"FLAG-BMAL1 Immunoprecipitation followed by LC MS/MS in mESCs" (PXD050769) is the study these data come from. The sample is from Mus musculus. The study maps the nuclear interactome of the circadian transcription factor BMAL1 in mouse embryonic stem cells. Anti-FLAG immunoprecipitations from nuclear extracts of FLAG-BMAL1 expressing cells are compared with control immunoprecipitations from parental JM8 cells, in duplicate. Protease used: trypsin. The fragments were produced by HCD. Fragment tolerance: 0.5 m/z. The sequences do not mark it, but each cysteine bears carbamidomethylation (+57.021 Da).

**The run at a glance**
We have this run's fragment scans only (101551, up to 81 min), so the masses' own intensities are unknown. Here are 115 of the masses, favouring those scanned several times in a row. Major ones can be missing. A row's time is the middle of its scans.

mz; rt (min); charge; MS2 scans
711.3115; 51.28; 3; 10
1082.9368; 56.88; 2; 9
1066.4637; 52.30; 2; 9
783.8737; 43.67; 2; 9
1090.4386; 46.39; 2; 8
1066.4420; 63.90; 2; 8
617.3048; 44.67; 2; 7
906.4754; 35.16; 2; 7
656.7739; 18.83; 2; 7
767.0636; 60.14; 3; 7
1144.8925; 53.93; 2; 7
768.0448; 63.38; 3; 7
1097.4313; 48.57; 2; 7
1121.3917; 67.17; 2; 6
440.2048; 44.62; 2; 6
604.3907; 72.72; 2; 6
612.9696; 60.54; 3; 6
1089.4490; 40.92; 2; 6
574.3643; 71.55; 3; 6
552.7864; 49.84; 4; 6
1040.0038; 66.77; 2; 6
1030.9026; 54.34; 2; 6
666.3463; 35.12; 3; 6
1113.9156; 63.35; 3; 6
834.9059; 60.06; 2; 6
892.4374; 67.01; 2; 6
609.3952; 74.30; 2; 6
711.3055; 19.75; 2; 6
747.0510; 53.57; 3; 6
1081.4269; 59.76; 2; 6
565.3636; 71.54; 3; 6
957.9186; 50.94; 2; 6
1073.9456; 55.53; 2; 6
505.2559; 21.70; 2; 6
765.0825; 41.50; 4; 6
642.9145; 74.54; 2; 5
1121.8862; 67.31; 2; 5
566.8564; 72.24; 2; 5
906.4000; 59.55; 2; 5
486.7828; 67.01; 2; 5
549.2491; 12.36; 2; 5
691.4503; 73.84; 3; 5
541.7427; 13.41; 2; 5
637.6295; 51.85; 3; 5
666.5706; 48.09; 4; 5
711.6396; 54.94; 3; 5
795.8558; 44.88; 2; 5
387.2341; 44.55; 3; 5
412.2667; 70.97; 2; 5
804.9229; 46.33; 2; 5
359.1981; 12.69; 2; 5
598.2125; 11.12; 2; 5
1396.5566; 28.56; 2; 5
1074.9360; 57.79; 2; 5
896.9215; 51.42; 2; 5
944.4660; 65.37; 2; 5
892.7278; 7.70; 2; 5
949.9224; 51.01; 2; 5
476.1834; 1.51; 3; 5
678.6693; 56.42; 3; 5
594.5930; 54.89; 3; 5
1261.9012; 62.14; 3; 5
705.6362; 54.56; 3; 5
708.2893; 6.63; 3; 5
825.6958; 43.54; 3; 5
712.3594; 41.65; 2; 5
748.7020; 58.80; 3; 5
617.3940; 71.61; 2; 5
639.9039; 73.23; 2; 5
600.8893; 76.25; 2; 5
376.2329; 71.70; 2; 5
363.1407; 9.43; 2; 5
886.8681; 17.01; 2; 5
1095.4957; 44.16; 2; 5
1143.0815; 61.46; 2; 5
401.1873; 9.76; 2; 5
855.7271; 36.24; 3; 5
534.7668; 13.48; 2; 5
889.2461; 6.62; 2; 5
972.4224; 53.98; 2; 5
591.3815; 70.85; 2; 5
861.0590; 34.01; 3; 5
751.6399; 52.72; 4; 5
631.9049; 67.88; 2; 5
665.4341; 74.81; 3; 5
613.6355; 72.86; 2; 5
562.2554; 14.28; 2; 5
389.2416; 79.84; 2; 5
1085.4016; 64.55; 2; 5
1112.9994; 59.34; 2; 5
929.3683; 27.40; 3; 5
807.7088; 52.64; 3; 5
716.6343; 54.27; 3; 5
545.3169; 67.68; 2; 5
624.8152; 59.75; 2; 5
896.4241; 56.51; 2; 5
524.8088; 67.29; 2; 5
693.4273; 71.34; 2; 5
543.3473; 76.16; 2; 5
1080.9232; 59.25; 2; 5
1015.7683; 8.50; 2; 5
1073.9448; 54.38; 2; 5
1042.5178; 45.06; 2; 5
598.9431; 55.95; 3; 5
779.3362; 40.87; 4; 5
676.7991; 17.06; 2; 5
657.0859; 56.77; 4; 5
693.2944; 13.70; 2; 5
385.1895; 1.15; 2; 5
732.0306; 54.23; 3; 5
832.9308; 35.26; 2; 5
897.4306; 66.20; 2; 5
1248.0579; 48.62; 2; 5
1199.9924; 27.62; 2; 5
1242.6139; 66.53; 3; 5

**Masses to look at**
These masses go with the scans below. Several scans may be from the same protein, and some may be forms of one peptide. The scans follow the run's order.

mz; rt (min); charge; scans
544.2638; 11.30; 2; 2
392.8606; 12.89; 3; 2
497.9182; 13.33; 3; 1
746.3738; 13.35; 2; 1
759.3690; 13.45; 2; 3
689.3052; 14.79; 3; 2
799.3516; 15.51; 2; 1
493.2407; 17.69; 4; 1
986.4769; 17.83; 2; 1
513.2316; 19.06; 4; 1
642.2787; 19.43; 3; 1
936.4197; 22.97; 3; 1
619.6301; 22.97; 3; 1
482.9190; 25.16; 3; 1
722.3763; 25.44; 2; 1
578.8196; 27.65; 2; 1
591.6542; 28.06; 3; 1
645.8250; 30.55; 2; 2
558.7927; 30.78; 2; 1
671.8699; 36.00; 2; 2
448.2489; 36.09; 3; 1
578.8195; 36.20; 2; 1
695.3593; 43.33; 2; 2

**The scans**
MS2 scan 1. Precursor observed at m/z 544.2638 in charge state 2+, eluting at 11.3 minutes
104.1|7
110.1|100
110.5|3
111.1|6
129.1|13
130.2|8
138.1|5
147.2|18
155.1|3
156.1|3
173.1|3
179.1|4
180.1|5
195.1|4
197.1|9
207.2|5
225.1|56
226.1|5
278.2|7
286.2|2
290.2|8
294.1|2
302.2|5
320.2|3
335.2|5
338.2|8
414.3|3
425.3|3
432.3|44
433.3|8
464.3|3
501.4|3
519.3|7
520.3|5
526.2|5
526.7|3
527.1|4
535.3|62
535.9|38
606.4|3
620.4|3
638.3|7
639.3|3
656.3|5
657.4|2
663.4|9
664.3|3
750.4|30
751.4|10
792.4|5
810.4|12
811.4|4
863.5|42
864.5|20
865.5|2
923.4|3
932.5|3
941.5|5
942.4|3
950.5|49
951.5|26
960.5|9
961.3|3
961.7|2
Marked peaks: [(147.2, "y1"), (278.2, "y2"), (335.2, "y3"), (432.3, "y4"), (519.3, "y5"), (606.4, "y6"), (663.4, "y7"), (750.4, "y8"), (863.5, "y9"), (950.5, "y10"), (225.1, "b2"), (338.2, "b3"), (425.3, "b4"), (656.3, "b7"), (810.4, "b9"), (941.5, "b10"), (129.1, "y1-H2O"), (414.3, "y4-H2O"), (501.4, "y5-H2O"), (932.5, "y10-H2O"), (207.2, "b2-H2O"), (320.2, "b3-H2O"), (464.3, "b5-H2O"), (638.3, "b7-H2O"), (792.4, "b9-H2O"), (923.4, "b10-H2O"), (197.1, "a2"), (535.3, "p-H2O 2+"), (104.1, "Imm-M"), (433.3, "y4 M+1"), (639.3, "b7-H2O M+1"), (657.4, "b7 M+1"), (664.3, "y7 M+1"), (751.4, "y8 M+1"), (811.4, "b9 M+1"), (864.5, "y9 M+1"), (942.4, "b10 M+1"), (951.5, "y10 M+1")]
Best candidate: HSLSGSSPGMK
Confidence in the match: confident

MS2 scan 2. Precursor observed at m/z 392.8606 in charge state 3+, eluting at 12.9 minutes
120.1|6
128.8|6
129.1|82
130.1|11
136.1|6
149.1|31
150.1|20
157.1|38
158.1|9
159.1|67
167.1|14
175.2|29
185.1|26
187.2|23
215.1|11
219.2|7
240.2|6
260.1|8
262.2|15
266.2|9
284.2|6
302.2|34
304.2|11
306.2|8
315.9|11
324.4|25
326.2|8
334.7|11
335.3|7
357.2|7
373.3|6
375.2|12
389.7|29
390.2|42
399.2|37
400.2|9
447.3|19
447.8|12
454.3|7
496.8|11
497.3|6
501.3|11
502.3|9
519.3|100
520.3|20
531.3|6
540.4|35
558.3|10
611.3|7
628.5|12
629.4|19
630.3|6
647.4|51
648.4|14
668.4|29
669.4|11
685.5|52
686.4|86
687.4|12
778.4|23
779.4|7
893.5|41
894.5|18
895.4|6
Marked peaks: [(175.2, "y1"), (262.2, "y2"), (390.2, "y3"), (519.3, "y4"), (647.4, "y5"), (324.4, "y5 2+"), (778.4, "y6"), (389.7, "y6 2+"), (893.5, "y7"), (447.3, "y7 2+"), (496.8, "y8 2+"), (540.4, "y9 2+"), (185.1, "b2"), (284.2, "b3"), (399.2, "b4"), (373.3, "y3-NH3"), (501.3, "y4-H2O"), (629.4, "y5-H2O"), (531.3, "y9-H2O 2+"), (167.1, "b2-H2O"), (157.1, "a2 or y1-H2O"), (400.2, "b4 M+1"), (520.3, "y4 M+1"), (648.4, "y5 M+1"), (779.4, "y6 M+1"), (894.5, "y7 M+1")]
Best candidate: PSVDMKEQSR
Confidence in the match: confident

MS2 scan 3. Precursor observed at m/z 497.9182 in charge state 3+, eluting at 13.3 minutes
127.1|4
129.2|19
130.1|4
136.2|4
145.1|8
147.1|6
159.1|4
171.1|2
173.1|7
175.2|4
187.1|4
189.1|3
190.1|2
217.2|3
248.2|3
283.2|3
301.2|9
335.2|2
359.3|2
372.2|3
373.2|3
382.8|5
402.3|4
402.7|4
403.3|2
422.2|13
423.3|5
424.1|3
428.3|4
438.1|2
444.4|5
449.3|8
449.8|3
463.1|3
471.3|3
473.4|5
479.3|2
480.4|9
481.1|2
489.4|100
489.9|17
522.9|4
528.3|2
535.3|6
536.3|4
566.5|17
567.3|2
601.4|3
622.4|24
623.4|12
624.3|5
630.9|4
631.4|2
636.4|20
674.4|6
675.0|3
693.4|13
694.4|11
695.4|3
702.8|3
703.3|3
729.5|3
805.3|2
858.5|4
Marked peaks: [(175.2, "y1"), (359.3, "y3"), (473.4, "y4"), (601.4, "y5"), (301.2, "y5 2+"), (729.5, "y6"), (858.5, "y7"), (522.9, "y9 2+"), (566.5, "y10 2+"), (674.4, "y12 2+"), (145.1, "b2"), (535.3, "b6"), (127.1, "b2-H2O")]
Best candidate: SGSESSVEQKNLAR
Confidence in the match: confident

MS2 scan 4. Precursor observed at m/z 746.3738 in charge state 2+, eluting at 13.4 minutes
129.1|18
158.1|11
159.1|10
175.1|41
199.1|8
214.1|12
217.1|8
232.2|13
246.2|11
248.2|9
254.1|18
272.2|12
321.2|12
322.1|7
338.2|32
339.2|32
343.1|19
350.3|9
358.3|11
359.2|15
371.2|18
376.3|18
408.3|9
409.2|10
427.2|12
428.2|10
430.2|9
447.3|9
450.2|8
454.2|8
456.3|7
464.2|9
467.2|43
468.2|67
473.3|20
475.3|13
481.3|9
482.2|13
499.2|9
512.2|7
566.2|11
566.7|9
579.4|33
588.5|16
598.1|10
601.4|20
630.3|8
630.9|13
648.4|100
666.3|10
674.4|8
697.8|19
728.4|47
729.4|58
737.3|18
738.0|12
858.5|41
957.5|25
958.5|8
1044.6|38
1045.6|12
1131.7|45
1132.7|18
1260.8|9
The same neutral mass as scan 3, at another charge and at about the same time. Recurring here: that scan's y1, y3, y4, y5, y6, y7, y10 2+ and y12 2+.
Marked peaks: [(175.1, "y1"), (246.2, "y2"), (359.2, "y3"), (473.3, "y4"), (601.4, "y5"), (729.4, "y6"), (858.5, "y7"), (957.5, "y8"), (1044.6, "y9"), (1131.7, "y10"), (566.2, "y10 2+"), (1260.8, "y11"), (630.9, "y11 2+"), (674.4, "y12 2+"), (232.2, "b3"), (158.1, "y1-NH3"), (456.3, "y4-NH3"), (214.1, "b3-H2O"), (343.1, "b4-H2O"), (430.2, "b5-H2O"), (737.3, "p-H2O 2+"), (958.5, "y8 M+1"), (1045.6, "y9 M+1"), (1132.7, "y10 M+1")]
Best candidate: SGSESSVEQKNLAR
Confidence in the match: confident

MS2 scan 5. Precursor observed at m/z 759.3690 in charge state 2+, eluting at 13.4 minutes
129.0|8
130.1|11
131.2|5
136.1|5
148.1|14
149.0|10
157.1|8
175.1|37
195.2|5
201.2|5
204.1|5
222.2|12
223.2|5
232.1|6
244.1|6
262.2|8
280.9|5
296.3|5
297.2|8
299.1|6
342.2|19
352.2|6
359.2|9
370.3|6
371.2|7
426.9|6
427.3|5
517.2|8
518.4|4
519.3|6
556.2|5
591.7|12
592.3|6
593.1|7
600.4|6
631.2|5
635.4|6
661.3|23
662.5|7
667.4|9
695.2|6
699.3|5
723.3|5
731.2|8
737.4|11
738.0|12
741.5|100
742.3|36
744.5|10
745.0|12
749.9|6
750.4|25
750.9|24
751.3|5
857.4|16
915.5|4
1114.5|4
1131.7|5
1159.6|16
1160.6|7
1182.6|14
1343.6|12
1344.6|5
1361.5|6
Marked peaks: [(175.1, "y1"), (262.2, "y2"), (359.2, "y3"), (517.2, "y5"), (661.3, "y7"), (600.4, "y12 2+"), (232.1, "b3"), (857.4, "b9"), (1159.6, "b13"), (1343.6, "b15"), (157.1, "y1-H2O"), (244.1, "y2-H2O"), (342.2, "y3-NH3"), (915.5, "y9-NH3"), (1182.6, "y12-NH3"), (204.1, "a3"), (750.4, "p-H2O 2+"), (662.5, "y7 M+1"), (1160.6, "b13 M+1"), (1344.6, "b15 M+1")]
Best candidate: SGSSPGLRDGSGTPSR
Confidence in the match: confident

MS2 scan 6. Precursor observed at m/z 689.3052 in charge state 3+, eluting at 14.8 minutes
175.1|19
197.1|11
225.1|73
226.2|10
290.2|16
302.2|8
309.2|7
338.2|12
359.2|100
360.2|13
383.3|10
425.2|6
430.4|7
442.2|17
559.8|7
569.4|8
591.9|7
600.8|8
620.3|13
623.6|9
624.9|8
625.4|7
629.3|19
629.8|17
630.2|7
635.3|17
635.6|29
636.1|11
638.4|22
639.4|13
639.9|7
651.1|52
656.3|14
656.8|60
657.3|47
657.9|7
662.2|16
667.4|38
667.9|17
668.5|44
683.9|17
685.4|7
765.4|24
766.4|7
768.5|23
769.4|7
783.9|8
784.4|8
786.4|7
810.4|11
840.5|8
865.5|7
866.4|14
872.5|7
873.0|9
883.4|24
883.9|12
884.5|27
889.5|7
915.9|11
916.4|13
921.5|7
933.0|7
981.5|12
Against scan 1, the neutral mass is about 978.38 Da heavier. The peaks in common include that scan's b2, b3, b4, b7 and b9.
Marked peaks: [(175.1, "y1"), (359.2, "y3"), (668.5, "y5"), (765.4, "y6"), (383.3, "y6 2+"), (866.4, "y7"), (981.5, "y8"), (921.5, "y17 2+"), (225.1, "b2"), (338.2, "b3"), (425.2, "b4"), (569.4, "b6"), (656.3, "b7"), (810.4, "b9"), (600.8, "b12 2+"), (651.1, "b13 2+"), (667.4, "y6-H3PO4"), (768.5, "y7-H3PO4"), (883.4, "y8-H3PO4"), (783.9, "y14-H2O 2+"), (872.5, "y17-H3PO4 2+"), (915.9, "y18-H3PO4 2+"), (638.4, "b7-H2O"), (591.9, "b12-H2O 2+"), (197.1, "a2"), (442.2, "y4-H3PO4 or y8-H3PO4 2+"), (656.8, "p-H3PO4 3+"), (360.2, "y3 M+1"), (766.4, "y6 M+1"), (769.4, "y7-H3PO4 M+1")]
Best candidate: HSLSGSSPGM(+15.99)KDTPQT(+79.97)PSR
Confidence in the match: probable

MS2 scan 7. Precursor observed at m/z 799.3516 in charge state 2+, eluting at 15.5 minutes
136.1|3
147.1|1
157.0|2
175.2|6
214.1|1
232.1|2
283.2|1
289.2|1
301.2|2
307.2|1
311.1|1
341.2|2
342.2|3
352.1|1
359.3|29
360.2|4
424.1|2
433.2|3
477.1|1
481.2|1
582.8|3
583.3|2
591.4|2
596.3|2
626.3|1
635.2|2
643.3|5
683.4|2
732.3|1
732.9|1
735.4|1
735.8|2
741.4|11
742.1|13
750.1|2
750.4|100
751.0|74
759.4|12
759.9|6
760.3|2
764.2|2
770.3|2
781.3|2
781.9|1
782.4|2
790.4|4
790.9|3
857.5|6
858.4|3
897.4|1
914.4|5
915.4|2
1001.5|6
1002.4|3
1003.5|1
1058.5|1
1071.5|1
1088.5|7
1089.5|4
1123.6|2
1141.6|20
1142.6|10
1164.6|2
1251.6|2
Relative to scan 5, the neutral mass is about 79.97 Da heavier. Shared peaks include that scan's b9, y1 and y3. Moved by the same mass: scan 5's y7 to 741.4.
Marked peaks: [(175.2, "y1"), (359.3, "y3"), (741.4, "y7"), (857.5, "b9"), (1001.5, "b11"), (1058.5, "b12"), (341.2, "y3-H2O"), (342.2, "y3-NH3"), (643.3, "y7-H3PO4"), (1164.6, "y11-H2O"), (582.8, "y11-H2O 2+"), (301.2, "b4-H2O"), (1141.6, "b13-H3PO4"), (750.4, "p-H3PO4 2+"), (790.4, "p-H2O 2+"), (360.2, "y3 M+1"), (858.4, "b9 M+1"), (1002.4, "b11 M+1"), (1142.6, "b13-H3PO4 M+1")]
Best candidate: SGSSPGLRDGSGT(+79.97)PSR
Confidence in the match: probable
Runners-up: SGSSPGLRDGSGTPS(+79.97)R - unlikely

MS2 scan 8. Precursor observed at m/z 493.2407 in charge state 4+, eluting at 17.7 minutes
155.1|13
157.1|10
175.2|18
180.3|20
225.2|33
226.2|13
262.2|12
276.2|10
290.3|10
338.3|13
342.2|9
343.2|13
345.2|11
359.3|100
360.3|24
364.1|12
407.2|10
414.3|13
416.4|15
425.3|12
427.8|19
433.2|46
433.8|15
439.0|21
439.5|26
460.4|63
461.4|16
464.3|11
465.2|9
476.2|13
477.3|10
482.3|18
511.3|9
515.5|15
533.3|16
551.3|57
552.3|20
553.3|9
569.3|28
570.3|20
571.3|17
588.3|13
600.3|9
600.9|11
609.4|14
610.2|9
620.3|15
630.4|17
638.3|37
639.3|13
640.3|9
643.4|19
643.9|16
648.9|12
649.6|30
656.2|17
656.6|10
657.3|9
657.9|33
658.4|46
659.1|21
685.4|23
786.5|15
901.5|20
Relative to scan 1, the neutral mass is about 882.42 Da heavier. Recurring here: that scan's b2, b3 and b4.
Marked peaks: [(175.2, "y1"), (262.2, "y2"), (359.3, "y3"), (180.3, "y3 2+"), (460.4, "y4"), (588.3, "y5"), (685.4, "y6"), (786.5, "y7"), (901.5, "y8"), (515.5, "y9 2+"), (609.4, "y11 2+"), (657.9, "y12 2+"), (225.2, "b2"), (338.3, "b3"), (425.3, "b4"), (482.3, "b5"), (569.3, "b6"), (643.4, "b13 2+"), (157.1, "y1-H2O"), (342.2, "y3-NH3"), (407.2, "b4-H2O"), (464.3, "b5-H2O"), (551.3, "b6-H2O"), (638.3, "b7-H2O"), (360.3, "y3 M+1"), (461.4, "y4 M+1"), (552.3, "b6-H2O M+1"), (639.3, "b7-H2O M+1")]
Best candidate: HSLSGSSPGMKDTPQTPSR
Confidence in the match: confident

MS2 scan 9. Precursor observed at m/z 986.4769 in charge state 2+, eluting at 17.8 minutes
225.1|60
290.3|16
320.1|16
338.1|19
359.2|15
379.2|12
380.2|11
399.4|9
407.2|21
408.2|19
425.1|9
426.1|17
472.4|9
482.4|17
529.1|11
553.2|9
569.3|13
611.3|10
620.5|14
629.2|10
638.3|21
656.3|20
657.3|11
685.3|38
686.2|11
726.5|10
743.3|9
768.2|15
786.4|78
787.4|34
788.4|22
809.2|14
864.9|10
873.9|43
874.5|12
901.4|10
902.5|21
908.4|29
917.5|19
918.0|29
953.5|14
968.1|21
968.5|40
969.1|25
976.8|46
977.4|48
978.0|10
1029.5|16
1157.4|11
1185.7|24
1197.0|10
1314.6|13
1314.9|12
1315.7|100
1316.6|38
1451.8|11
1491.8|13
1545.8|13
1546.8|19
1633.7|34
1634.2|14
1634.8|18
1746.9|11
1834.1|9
Marked peaks: [(359.2, "y3"), (685.3, "y6"), (786.4, "y7"), (901.4, "y8"), (1029.5, "y9"), (1314.6, "y12"), (1545.8, "y15"), (225.1, "b2"), (338.1, "b3"), (425.1, "b4"), (569.3, "b6"), (656.3, "b7"), (320.1, "b3-H2O"), (407.2, "b4-H2O"), (638.3, "b7-H2O"), (976.8, "p-H2O 2+"), (977.4, "p-NH3 2+"), (657.3, "b7 M+1"), (686.2, "y6 M+1"), (787.4, "y7 M+1")]
Best candidate: HSLSGSSPGMKDTPQTPSR as its M+2 isotope
Confidence in the match: confident

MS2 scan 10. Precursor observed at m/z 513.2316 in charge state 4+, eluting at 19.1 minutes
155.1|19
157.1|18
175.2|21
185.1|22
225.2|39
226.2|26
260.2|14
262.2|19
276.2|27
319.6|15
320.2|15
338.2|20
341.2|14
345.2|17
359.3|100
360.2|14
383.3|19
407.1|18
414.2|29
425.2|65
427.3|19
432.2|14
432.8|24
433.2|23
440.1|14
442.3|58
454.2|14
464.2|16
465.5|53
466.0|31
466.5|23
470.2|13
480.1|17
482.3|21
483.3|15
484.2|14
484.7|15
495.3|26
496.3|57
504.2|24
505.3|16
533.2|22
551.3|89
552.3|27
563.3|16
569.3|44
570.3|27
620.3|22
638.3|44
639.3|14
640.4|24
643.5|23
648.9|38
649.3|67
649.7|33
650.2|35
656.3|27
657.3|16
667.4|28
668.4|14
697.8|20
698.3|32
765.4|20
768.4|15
Compared with scan 6, this peptide measures about 16.00 Da lighter. Shared peaks include that scan's b2, b3, b4, b6, b7, y1, y3 and y6. Shifted by that mass, divided by the ion's charge: that scan's b13 2+ to 643.5.
Marked peaks: [(175.2, "y1"), (262.2, "y2"), (359.3, "y3"), (765.4, "y6"), (649.3, "y11 2+"), (697.8, "y12 2+"), (465.5, "y12 3+"), (225.2, "b2"), (338.2, "b3"), (425.2, "b4"), (482.3, "b5"), (569.3, "b6"), (656.3, "b7"), (643.5, "b13 2+"), (341.2, "y3-H2O"), (667.4, "y6-H3PO4"), (768.4, "y7-H3PO4"), (464.2, "b5-H2O"), (551.3, "b6-H2O"), (454.2, "a5"), (442.3, "y4-H3PO4 or y8-H3PO4 2+"), (638.3, "b7-H2O or y18 3+"), (360.2, "y3 M+1"), (552.3, "b6-H2O M+1")]
Best candidate: HSLSGSSPGMKDTPQT(+79.97)PSR
Confidence in the match: probable

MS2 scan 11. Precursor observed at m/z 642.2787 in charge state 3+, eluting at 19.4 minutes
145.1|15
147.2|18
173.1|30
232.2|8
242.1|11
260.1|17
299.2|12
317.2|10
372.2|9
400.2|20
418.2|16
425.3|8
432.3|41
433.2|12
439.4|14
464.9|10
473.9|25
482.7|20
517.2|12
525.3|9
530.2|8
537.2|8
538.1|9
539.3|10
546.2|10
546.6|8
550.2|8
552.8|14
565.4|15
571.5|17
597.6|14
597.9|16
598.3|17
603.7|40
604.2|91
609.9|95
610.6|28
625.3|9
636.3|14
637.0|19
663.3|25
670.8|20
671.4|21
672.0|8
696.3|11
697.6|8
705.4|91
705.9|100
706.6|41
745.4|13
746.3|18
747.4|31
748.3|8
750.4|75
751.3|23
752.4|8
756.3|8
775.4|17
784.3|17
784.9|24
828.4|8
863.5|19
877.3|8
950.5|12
Against scan 1, the neutral mass is about 837.30 Da heavier. Shared peaks include scan 1's y1, y4, y7, y8, y9 and y10.
Marked peaks: [(147.2, "y1"), (432.3, "y4"), (663.3, "y7"), (750.4, "y8"), (863.5, "y9"), (950.5, "y10"), (705.9, "y13 2+"), (604.2, "y18 3+"), (173.1, "b2"), (260.1, "b3"), (317.2, "b4"), (418.2, "b5"), (747.4, "b15 2+"), (697.6, "y13-NH3 2+"), (242.1, "b3-H2O"), (299.2, "b4-H2O"), (400.2, "b5-H2O"), (877.3, "b9-H3PO4"), (439.4, "b9-H3PO4 2+"), (482.7, "b10-H3PO4 2+"), (539.3, "b11-H3PO4 2+"), (775.4, "b17-H3PO4 2+"), (145.1, "a2"), (232.2, "a3"), (609.9, "p-H3PO4 3+"), (636.3, "p-H2O 3+"), (433.2, "y4 M+1"), (751.3, "y8 M+1")]
Best candidate: DGSGTPS(+79.97)RHSLSGSSPGMK
Confidence in the match: likely
Runners-up: DGSGTPSRHS(+79.97)LSGSSPGMK - unlikely

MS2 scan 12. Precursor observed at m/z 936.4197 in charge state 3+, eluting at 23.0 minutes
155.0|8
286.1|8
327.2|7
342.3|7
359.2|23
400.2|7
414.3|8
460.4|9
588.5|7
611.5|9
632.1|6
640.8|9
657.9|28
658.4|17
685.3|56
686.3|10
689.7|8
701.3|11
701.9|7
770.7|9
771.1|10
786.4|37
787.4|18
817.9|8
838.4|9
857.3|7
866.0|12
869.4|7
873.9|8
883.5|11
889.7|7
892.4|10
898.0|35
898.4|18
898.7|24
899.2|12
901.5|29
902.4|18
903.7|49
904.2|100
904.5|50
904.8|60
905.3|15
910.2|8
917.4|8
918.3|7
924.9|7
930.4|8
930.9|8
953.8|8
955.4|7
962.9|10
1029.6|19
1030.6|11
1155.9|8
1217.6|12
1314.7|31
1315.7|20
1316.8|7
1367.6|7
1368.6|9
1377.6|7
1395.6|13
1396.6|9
Marked peaks: [(359.2, "y3"), (460.4, "y4"), (685.3, "y6"), (786.4, "y7"), (901.5, "y8"), (1029.6, "y9"), (1217.6, "y11"), (1314.7, "y12"), (701.3, "y13 2+"), (917.4, "y18 2+"), (771.1, "y22 3+"), (898.0, "y26 3+"), (838.4, "b8"), (953.8, "b19 2+"), (883.5, "y8-H2O"), (155.0, "b2-H2O"), (400.2, "b5-H3PO4"), (611.5, "b13-H3PO4 2+"), (1395.6, "b15-H3PO4"), (904.8, "b19-H3PO4 2+"), (904.2, "p-H3PO4 3+"), (930.4, "p-H2O 3+"), (686.3, "y6 M+1"), (787.4, "y7 M+1"), (902.4, "y8 M+1"), (1030.6, "y9 M+1"), (1315.7, "y12 M+1"), (1396.6, "b15-H3PO4 M+1")]
Best candidate: DGSGT(+79.97)PSRHSLSGSSPGMKDTPQTPSR
Confidence in the match: possible
Runners-up: DGS(+79.97)GTPSRHSLSGSSPGMKDTPQTPSR - unlikely; DGSGTPS(+79.97)RHSLSGSSPGMKDTPQTPSR - unlikely

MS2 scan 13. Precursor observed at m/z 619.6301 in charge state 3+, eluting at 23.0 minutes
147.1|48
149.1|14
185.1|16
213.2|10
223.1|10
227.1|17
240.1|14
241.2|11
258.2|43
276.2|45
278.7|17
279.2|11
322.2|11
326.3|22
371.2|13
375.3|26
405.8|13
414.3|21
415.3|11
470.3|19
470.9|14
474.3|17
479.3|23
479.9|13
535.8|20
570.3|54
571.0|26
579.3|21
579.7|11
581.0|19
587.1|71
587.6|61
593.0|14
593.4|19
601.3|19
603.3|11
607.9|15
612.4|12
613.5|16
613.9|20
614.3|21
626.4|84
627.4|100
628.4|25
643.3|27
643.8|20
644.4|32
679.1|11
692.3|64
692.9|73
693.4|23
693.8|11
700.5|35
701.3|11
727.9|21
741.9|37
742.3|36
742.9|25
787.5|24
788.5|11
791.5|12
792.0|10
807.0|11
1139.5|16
Marked peaks: [(147.1, "y1"), (276.2, "y2"), (375.3, "y3"), (474.3, "y4"), (603.3, "y5"), (700.5, "y6"), (787.5, "y7"), (371.2, "b6 2+"), (479.3, "b8 2+"), (535.8, "b9 2+"), (692.3, "b12 2+"), (741.9, "b13 2+"), (791.5, "b14 2+"), (258.2, "y2-H2O"), (278.7, "b5-H3PO4 2+"), (322.2, "b6-H3PO4 2+"), (1139.5, "b10-H2O"), (807.0, "b15-H3PO4 2+"), (470.3, "b4-NH3 or b8-H2O 2+"), (643.3, "b6-H3PO4 or b12-H3PO4 2+"), (587.1, "p-H3PO4 3+"), (613.9, "p-H2O 3+"), (788.5, "y7 M+1")]
Best candidate: SSRRS(+79.97)SSELSPEVVEK
Confidence in the match: possible
Runners-up: SS(+79.97)RRSSSELSPEVVEK - unlikely; SSRRSSS(+79.97)ELSPEVVEK - unlikely; SSRRSS(+79.97)SELSPEVVEK - unlikely

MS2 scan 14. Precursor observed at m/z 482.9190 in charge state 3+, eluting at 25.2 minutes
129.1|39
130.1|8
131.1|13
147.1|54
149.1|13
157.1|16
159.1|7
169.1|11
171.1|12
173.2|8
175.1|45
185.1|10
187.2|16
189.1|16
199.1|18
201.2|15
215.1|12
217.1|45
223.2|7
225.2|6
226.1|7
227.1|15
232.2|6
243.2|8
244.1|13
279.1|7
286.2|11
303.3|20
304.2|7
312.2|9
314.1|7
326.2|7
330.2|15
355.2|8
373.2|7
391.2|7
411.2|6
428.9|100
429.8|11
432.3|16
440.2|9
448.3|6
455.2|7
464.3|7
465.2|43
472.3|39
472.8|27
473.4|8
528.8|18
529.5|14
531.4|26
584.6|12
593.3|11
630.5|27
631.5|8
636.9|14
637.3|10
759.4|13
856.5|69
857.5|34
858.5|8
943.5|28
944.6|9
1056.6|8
Marked peaks: [(303.3, "y3"), (432.3, "y4"), (531.4, "y5"), (630.5, "y6"), (759.4, "y7"), (856.5, "y8"), (428.9, "y8 2+"), (943.5, "y9"), (472.3, "y9 2+"), (1056.6, "y10"), (528.8, "y10 2+"), (593.3, "y11 2+"), (391.2, "b4"), (286.2, "y3-NH3"), (584.6, "y11-H2O 2+"), (244.1, "b3-H2O"), (373.2, "b4-H2O"), (147.1, "a2"), (157.1, "b2-H2O or y2-H2O"), (175.1, "y2 or b2"), (636.9, "y12 2+ or b12 2+"), (631.5, "y6 M+1"), (857.5, "y8 M+1"), (944.6, "y9 M+1")]
Best candidate: SSSELSPEVVEKVG
Confidence in the match: probable

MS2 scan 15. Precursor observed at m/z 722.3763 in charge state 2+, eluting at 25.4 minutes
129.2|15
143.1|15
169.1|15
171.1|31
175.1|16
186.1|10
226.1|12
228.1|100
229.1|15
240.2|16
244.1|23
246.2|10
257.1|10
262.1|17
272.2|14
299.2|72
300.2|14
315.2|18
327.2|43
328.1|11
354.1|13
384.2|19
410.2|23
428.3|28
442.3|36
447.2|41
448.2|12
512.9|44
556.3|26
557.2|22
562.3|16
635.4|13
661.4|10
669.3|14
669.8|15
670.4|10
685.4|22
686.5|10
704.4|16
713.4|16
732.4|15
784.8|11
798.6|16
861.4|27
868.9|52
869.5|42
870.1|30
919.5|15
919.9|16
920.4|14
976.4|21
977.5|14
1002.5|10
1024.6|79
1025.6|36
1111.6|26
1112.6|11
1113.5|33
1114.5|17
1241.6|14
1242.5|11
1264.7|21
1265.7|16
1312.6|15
Marked peaks: [(272.2, "y2"), (442.3, "y4"), (685.4, "y6"), (798.6, "y7"), (1024.6, "y9"), (512.9, "y9 2+"), (1111.6, "y10"), (556.3, "y10 2+"), (262.1, "b3"), (1002.5, "b10"), (244.1, "b3-H2O"), (315.2, "b4-H2O"), (869.5, "b9-H2O"), (175.1, "b2 or y1"), (635.4, "y12 2+ or b13 2+"), (713.4, "p-H2O 2+"), (686.5, "y6 M+1"), (1025.6, "y9 M+1"), (1112.6, "y10 M+1")]
Best candidate: SSSASPELKDGLPR
Confidence in the match: confident

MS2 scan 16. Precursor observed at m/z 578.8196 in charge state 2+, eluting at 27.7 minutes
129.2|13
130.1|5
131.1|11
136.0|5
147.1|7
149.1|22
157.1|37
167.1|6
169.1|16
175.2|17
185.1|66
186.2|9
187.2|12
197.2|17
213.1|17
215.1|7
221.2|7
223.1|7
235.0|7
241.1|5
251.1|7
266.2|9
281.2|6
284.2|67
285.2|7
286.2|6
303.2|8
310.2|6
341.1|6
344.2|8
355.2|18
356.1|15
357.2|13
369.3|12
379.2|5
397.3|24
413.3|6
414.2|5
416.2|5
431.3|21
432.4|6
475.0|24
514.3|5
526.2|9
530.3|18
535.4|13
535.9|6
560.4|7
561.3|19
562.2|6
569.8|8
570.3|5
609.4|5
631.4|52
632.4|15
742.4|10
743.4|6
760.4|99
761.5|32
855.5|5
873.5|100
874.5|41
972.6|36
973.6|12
Marked peaks: [(175.2, "y1"), (303.2, "y2"), (431.3, "y3"), (530.3, "y4"), (631.4, "y5"), (760.4, "y6"), (873.5, "y7"), (972.6, "y8"), (535.4, "y9 2+"), (185.1, "b2"), (284.2, "b3"), (397.3, "b4"), (526.2, "b5"), (413.3, "y3-H2O"), (742.4, "y6-H2O"), (855.5, "y7-H2O"), (167.1, "b2-H2O"), (266.2, "b3-H2O"), (379.2, "b4-H2O"), (609.4, "b6-H2O"), (157.1, "a2"), (369.3, "a4"), (569.8, "p-H2O 2+"), (432.4, "y3 M+1"), (632.4, "y5 M+1"), (761.5, "y6 M+1"), (874.5, "y7 M+1"), (973.6, "y8 M+1")]
Best candidate: SPVLETVQQR
Confidence in the match: confident

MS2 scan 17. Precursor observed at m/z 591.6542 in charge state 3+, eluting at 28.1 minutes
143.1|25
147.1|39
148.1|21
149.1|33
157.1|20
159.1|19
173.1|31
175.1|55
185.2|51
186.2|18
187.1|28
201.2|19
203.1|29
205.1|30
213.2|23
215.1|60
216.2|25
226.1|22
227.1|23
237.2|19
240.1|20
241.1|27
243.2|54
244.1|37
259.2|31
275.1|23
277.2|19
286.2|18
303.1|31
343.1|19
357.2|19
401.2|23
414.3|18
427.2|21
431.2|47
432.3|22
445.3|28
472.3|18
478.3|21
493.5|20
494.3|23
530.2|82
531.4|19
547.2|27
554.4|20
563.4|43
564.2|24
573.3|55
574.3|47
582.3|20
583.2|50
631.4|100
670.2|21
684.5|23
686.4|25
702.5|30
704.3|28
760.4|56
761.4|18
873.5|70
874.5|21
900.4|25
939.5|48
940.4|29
Compared with scan 16, this peptide measures about 616.32 Da heavier. Recurring here: scan 16's y5, y6 and y7. Moved by the same mass: scan 16's b3 to 900.4 (b9 here).
Marked peaks: [(631.4, "y5"), (760.4, "y6"), (873.5, "y7"), (704.3, "b7"), (401.2, "b8 2+"), (900.4, "b9"), (147.1, "a2"), (275.1, "a3"), (157.1, "b2-H2O or y1-H2O"), (175.1, "y1 or b2"), (286.2, "y2-NH3 or b3-NH3"), (303.1, "y2 or b3"), (414.3, "y3-NH3 or b4-NH3"), (431.2, "y3 or b4"), (530.2, "y4 or b5"), (761.4, "y6 M+1"), (874.5, "y7 M+1")]
Best candidate: SSQKVSSPVLETVQQR
Confidence in the match: confident

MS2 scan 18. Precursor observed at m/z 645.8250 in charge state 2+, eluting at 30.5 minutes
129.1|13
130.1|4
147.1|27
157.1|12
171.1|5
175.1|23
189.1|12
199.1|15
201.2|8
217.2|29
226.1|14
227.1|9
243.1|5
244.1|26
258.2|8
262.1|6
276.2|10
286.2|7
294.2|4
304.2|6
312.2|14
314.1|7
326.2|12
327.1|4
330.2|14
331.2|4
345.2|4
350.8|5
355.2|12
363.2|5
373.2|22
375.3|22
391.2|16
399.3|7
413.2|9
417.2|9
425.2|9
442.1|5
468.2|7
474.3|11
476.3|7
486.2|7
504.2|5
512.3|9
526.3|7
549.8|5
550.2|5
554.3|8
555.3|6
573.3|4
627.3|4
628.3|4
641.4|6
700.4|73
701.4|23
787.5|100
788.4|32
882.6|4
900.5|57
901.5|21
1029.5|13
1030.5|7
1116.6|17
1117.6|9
Compared with scan 14, the neutral mass is about 156.10 Da lighter. Recurring here: that scan's b4. Moved by the same mass, divided by the ion's charge: that scan's y4 to 276.2 (y2 here), y5 to 375.3 (y3 here), y6 to 474.3 (y4 here), y8 to 700.4 (y6 here), y8 2+ to 350.8 (y6 2+ here).
Marked peaks: [(276.2, "y2"), (375.3, "y3"), (474.3, "y4"), (700.4, "y6"), (350.8, "y6 2+"), (787.5, "y7"), (900.5, "y8"), (1029.5, "y9"), (1116.6, "y10"), (175.1, "b2"), (262.1, "b3"), (391.2, "b4"), (504.2, "b5"), (129.1, "y1-H2O"), (258.2, "y2-H2O"), (882.6, "y8-H2O"), (157.1, "b2-H2O"), (244.1, "b3-H2O"), (373.2, "b4-H2O"), (486.2, "b5-H2O"), (573.3, "b6-H2O"), (363.2, "a4"), (476.3, "a5"), (147.1, "a2 or y1"), (701.4, "y6 M+1"), (788.4, "y7 M+1"), (901.5, "y8 M+1"), (1030.5, "y9 M+1"), (1117.6, "y10 M+1")]
Best candidate: SSSELSPEVVEK
Confidence in the match: confident

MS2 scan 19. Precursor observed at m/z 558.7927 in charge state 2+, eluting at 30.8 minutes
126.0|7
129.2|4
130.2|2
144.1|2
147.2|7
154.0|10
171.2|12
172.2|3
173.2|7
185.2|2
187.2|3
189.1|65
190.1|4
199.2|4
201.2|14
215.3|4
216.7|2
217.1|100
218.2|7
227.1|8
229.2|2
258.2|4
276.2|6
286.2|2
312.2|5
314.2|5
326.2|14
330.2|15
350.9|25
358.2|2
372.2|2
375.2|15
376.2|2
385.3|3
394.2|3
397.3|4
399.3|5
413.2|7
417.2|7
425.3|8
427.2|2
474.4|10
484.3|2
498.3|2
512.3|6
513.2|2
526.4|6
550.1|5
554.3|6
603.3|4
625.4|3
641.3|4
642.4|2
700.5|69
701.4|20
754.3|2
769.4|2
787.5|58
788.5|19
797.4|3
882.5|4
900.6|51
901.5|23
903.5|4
Against scan 18, the neutral mass is about 174.06 Da lighter. The peaks in common include scan 18's y2, y3, y4, y6, y6 2+, y7 and y8. Moved by the same mass: scan 18's b4 to 217.1 (b2 here), b5 to 330.2 (b3 here).
Marked peaks: [(147.2, "y1"), (276.2, "y2"), (375.2, "y3"), (474.4, "y4"), (603.3, "y5"), (700.5, "y6"), (350.9, "y6 2+"), (787.5, "y7"), (394.2, "y7 2+"), (900.6, "y8"), (217.1, "b2"), (330.2, "b3"), (417.2, "b4"), (129.2, "y1-H2O"), (258.2, "y2-H2O"), (358.2, "y3-NH3"), (769.4, "y7-H2O"), (882.5, "y8-H2O"), (199.2, "b2-H2O"), (312.2, "b3-H2O"), (399.3, "b4-H2O"), (625.4, "b6-H2O"), (189.1, "a2"), (376.2, "y3 M+1"), (701.4, "y6 M+1"), (788.5, "y7 M+1"), (901.5, "y8 M+1")]
Best candidate: SELSPEVVEK
Confidence in the match: confident

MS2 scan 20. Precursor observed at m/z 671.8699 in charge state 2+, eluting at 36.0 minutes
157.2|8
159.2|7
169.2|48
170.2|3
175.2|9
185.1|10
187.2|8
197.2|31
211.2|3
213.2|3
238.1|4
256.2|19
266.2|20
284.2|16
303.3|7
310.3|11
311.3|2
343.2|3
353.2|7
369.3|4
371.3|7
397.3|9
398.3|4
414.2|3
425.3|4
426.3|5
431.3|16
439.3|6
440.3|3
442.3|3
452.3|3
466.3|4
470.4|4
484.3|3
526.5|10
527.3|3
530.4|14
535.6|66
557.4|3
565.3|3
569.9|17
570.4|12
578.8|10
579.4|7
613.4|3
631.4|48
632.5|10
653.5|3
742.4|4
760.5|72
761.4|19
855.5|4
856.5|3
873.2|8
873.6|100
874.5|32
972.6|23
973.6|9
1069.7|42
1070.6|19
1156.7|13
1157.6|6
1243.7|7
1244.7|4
Relative to scan 16, the neutral mass is about 186.10 Da heavier. Shared peaks include scan 16's y2, y3, y4, y5, y6, y7, y8 and y9 2+. Moved by the same mass: that scan's b2 to 371.3 (b4 here), b3 to 470.4 (b5 here).
Marked peaks: [(175.2, "y1"), (303.3, "y2"), (431.3, "y3"), (530.4, "y4"), (631.4, "y5"), (760.5, "y6"), (873.6, "y7"), (972.6, "y8"), (1069.7, "y9"), (535.6, "y9 2+"), (1156.7, "y10"), (578.8, "y10 2+"), (1243.7, "y11"), (187.2, "b2"), (371.3, "b4"), (470.4, "b5"), (157.2, "y1-H2O"), (414.2, "y3-NH3"), (742.4, "y6-H2O"), (855.5, "y7-H2O"), (526.5, "y9-H2O 2+"), (569.9, "y10-H2O 2+"), (169.2, "b2-H2O"), (256.2, "b3-H2O"), (353.2, "b4-H2O"), (452.3, "b5-H2O"), (565.3, "b6-H2O"), (159.2, "a2"), (343.2, "a4"), (442.3, "a5"), (632.5, "y5 M+1"), (761.4, "y6 M+1"), (874.5, "y7 M+1"), (973.6, "y8 M+1"), (1070.6, "y9 M+1"), (1157.6, "y10 M+1"), (1244.7, "y11 M+1")]
Best candidate: VSSPVLETVQQR
Confidence in the match: confident

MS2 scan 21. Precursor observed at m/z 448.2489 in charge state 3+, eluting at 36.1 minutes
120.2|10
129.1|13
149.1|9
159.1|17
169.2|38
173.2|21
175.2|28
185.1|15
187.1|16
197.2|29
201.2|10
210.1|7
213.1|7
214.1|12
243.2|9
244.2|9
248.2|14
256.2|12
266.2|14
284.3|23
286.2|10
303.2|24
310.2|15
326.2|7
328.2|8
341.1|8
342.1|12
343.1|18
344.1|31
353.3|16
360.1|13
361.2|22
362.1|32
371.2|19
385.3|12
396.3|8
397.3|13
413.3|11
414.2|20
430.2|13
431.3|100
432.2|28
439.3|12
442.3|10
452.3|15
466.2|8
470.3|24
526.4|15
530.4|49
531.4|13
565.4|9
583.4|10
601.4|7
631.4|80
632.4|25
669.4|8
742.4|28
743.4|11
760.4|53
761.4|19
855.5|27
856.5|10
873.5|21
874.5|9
Same neutral mass as scan 20, at another charge and at about the same time. Shared peaks include that scan's b5, y1, y2, y3, y4, y5, y6 and y7.
Marked peaks: [(175.2, "y1"), (303.2, "y2"), (431.3, "y3"), (530.4, "y4"), (631.4, "y5"), (760.4, "y6"), (873.5, "y7"), (187.1, "b2"), (371.2, "b4"), (470.3, "b5"), (583.4, "b6"), (286.2, "y2-NH3"), (413.3, "y3-H2O"), (414.2, "y3-NH3"), (169.2, "b2-H2O"), (256.2, "b3-H2O"), (353.3, "b4-H2O"), (452.3, "b5-H2O"), (565.4, "b6-H2O"), (159.1, "a2"), (432.2, "y3 M+1"), (531.4, "y4 M+1"), (632.4, "y5 M+1"), (761.4, "y6 M+1"), (874.5, "y7 M+1")]
Best candidate: VSSPVLETVQQR
Confidence in the match: confident

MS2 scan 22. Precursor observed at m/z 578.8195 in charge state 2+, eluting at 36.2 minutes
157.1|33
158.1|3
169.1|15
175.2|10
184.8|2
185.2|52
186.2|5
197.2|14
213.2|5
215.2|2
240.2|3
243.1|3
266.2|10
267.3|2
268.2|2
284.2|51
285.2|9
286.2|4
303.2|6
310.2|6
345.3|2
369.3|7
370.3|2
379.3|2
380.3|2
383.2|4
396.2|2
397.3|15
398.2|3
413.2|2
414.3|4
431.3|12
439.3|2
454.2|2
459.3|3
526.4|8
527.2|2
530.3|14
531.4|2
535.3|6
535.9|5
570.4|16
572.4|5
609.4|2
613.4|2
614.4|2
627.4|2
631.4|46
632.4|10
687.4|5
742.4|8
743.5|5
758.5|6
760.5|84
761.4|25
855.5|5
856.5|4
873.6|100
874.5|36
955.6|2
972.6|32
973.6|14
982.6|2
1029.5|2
The same precursor as scan 16, but 9 min later. Recurring here: scan 16's y2, y3, y4, y5, y6, y7, y8 and y9 2+.
Marked peaks: [(175.2, "y1"), (303.2, "y2"), (431.3, "y3"), (530.3, "y4"), (631.4, "y5"), (760.5, "y6"), (873.6, "y7"), (972.6, "y8"), (535.3, "y9 2+"), (185.2, "b2"), (284.2, "b3"), (397.3, "b4"), (526.4, "b5"), (627.4, "b6"), (982.6, "b9"), (413.2, "y3-H2O"), (414.3, "y3-NH3"), (613.4, "y5-H2O"), (742.4, "y6-H2O"), (855.5, "y7-H2O"), (266.2, "b3-H2O"), (379.3, "b4-H2O"), (609.4, "b6-H2O"), (157.1, "a2"), (369.3, "a4"), (398.2, "b4 M+1"), (527.2, "b5 M+1"), (531.4, "y4 M+1"), (632.4, "y5 M+1"), (761.4, "y6 M+1"), (874.5, "y7 M+1"), (973.6, "y8 M+1")]
Best candidate: SPVLETVQQR
Confidence in the match: confident

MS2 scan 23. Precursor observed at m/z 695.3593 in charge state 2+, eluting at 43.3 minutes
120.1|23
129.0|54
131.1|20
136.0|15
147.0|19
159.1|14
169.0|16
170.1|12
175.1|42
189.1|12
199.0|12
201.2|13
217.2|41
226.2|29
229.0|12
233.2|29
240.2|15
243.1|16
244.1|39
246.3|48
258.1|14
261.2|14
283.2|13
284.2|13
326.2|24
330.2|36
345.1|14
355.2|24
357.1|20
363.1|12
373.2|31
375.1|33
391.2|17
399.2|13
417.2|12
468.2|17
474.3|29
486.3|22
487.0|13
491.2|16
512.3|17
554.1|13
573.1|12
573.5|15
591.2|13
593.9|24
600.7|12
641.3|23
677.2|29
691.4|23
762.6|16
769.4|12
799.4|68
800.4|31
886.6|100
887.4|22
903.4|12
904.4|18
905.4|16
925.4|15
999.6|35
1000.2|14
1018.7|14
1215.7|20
Relative to scan 14, the neutral mass is about 57.03 Da lighter. Recurring here: that scan's b4. Moved by the same mass: that scan's y3 to 246.3 (y2 here), y4 to 375.1 (y3 here), y5 to 474.3 (y4 here), y6 to 573.5 (y5 here), y8 to 799.4 (y7 here).
Marked peaks: [(246.3, "y2"), (375.1, "y3"), (474.3, "y4"), (573.5, "y5"), (799.4, "y7"), (886.6, "y8"), (999.6, "y9"), (1215.7, "y11"), (175.1, "b2"), (391.2, "b4"), (591.2, "b6"), (244.1, "b3-H2O"), (373.2, "b4-H2O"), (486.3, "b5-H2O"), (147.0, "a2"), (363.1, "a4"), (800.4, "y7 M+1"), (887.4, "y8 M+1")]
Best candidate: SSSELSPEVVEKV
Confidence in the match: confident

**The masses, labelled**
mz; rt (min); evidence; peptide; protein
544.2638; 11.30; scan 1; HSLSGSSPGMK; Srrm2
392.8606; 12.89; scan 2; PSVDMKEQSR; Srrm2
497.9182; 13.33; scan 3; SGSESSVEQKNLAR; Srrm2
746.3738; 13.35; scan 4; SGSESSVEQKNLAR; Srrm2
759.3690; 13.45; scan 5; SGSSPGLRDGSGTPSR; Srrm2
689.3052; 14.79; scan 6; HSLSGSSPGM(+15.99)KDTPQT(+79.97)PSR; Srrm2
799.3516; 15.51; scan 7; SGSSPGLRDGSGT(+79.97)PSR (site uncertain); Srrm2
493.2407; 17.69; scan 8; HSLSGSSPGMKDTPQTPSR; Srrm2
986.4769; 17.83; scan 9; HSLSGSSPGMKDTPQTPSR as its M+2 isotope; Srrm2
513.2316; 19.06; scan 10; HSLSGSSPGMKDTPQT(+79.97)PSR; Srrm2
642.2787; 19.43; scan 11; DGSGTPS(+79.97)RHSLSGSSPGMK (site uncertain); Srrm2
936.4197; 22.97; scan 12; DGSGT(+79.97)PSRHSLSGSSPGMKDTPQTPSR (site uncertain); Srrm2
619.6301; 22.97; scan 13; SSRRS(+79.97)SSELSPEVVEK (site uncertain); Srrm2
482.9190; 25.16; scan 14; SSSELSPEVVEKVG; Srrm2
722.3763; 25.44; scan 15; SSSASPELKDGLPR; Srrm2
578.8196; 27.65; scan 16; SPVLETVQQR; Srrm2
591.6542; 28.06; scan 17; SSQKVSSPVLETVQQR; Srrm2
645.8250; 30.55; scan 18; SSSELSPEVVEK; Srrm2
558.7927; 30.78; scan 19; SELSPEVVEK; Srrm2
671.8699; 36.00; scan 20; VSSPVLETVQQR; Srrm2
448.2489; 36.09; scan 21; VSSPVLETVQQR; Srrm2
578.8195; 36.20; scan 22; SPVLETVQQR; Srrm2
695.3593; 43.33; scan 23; SSSELSPEVVEKV; Srrm2

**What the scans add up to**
- Scans 1, 2, 3, 4, 5, 6, 7, 8, 9, 10, 11, 12, 13, 14, 15, 16, 17, 18, 19, 20, 21, 22 and 23: 16 peptides of Serine/arginine repetitive matrix protein 2 (Srrm2, Q8BTI8). These scans cover residues 1324-1351, 1354-1369, 1376-1389, 1397-1431 and 1473-1486 of its 2703 residues.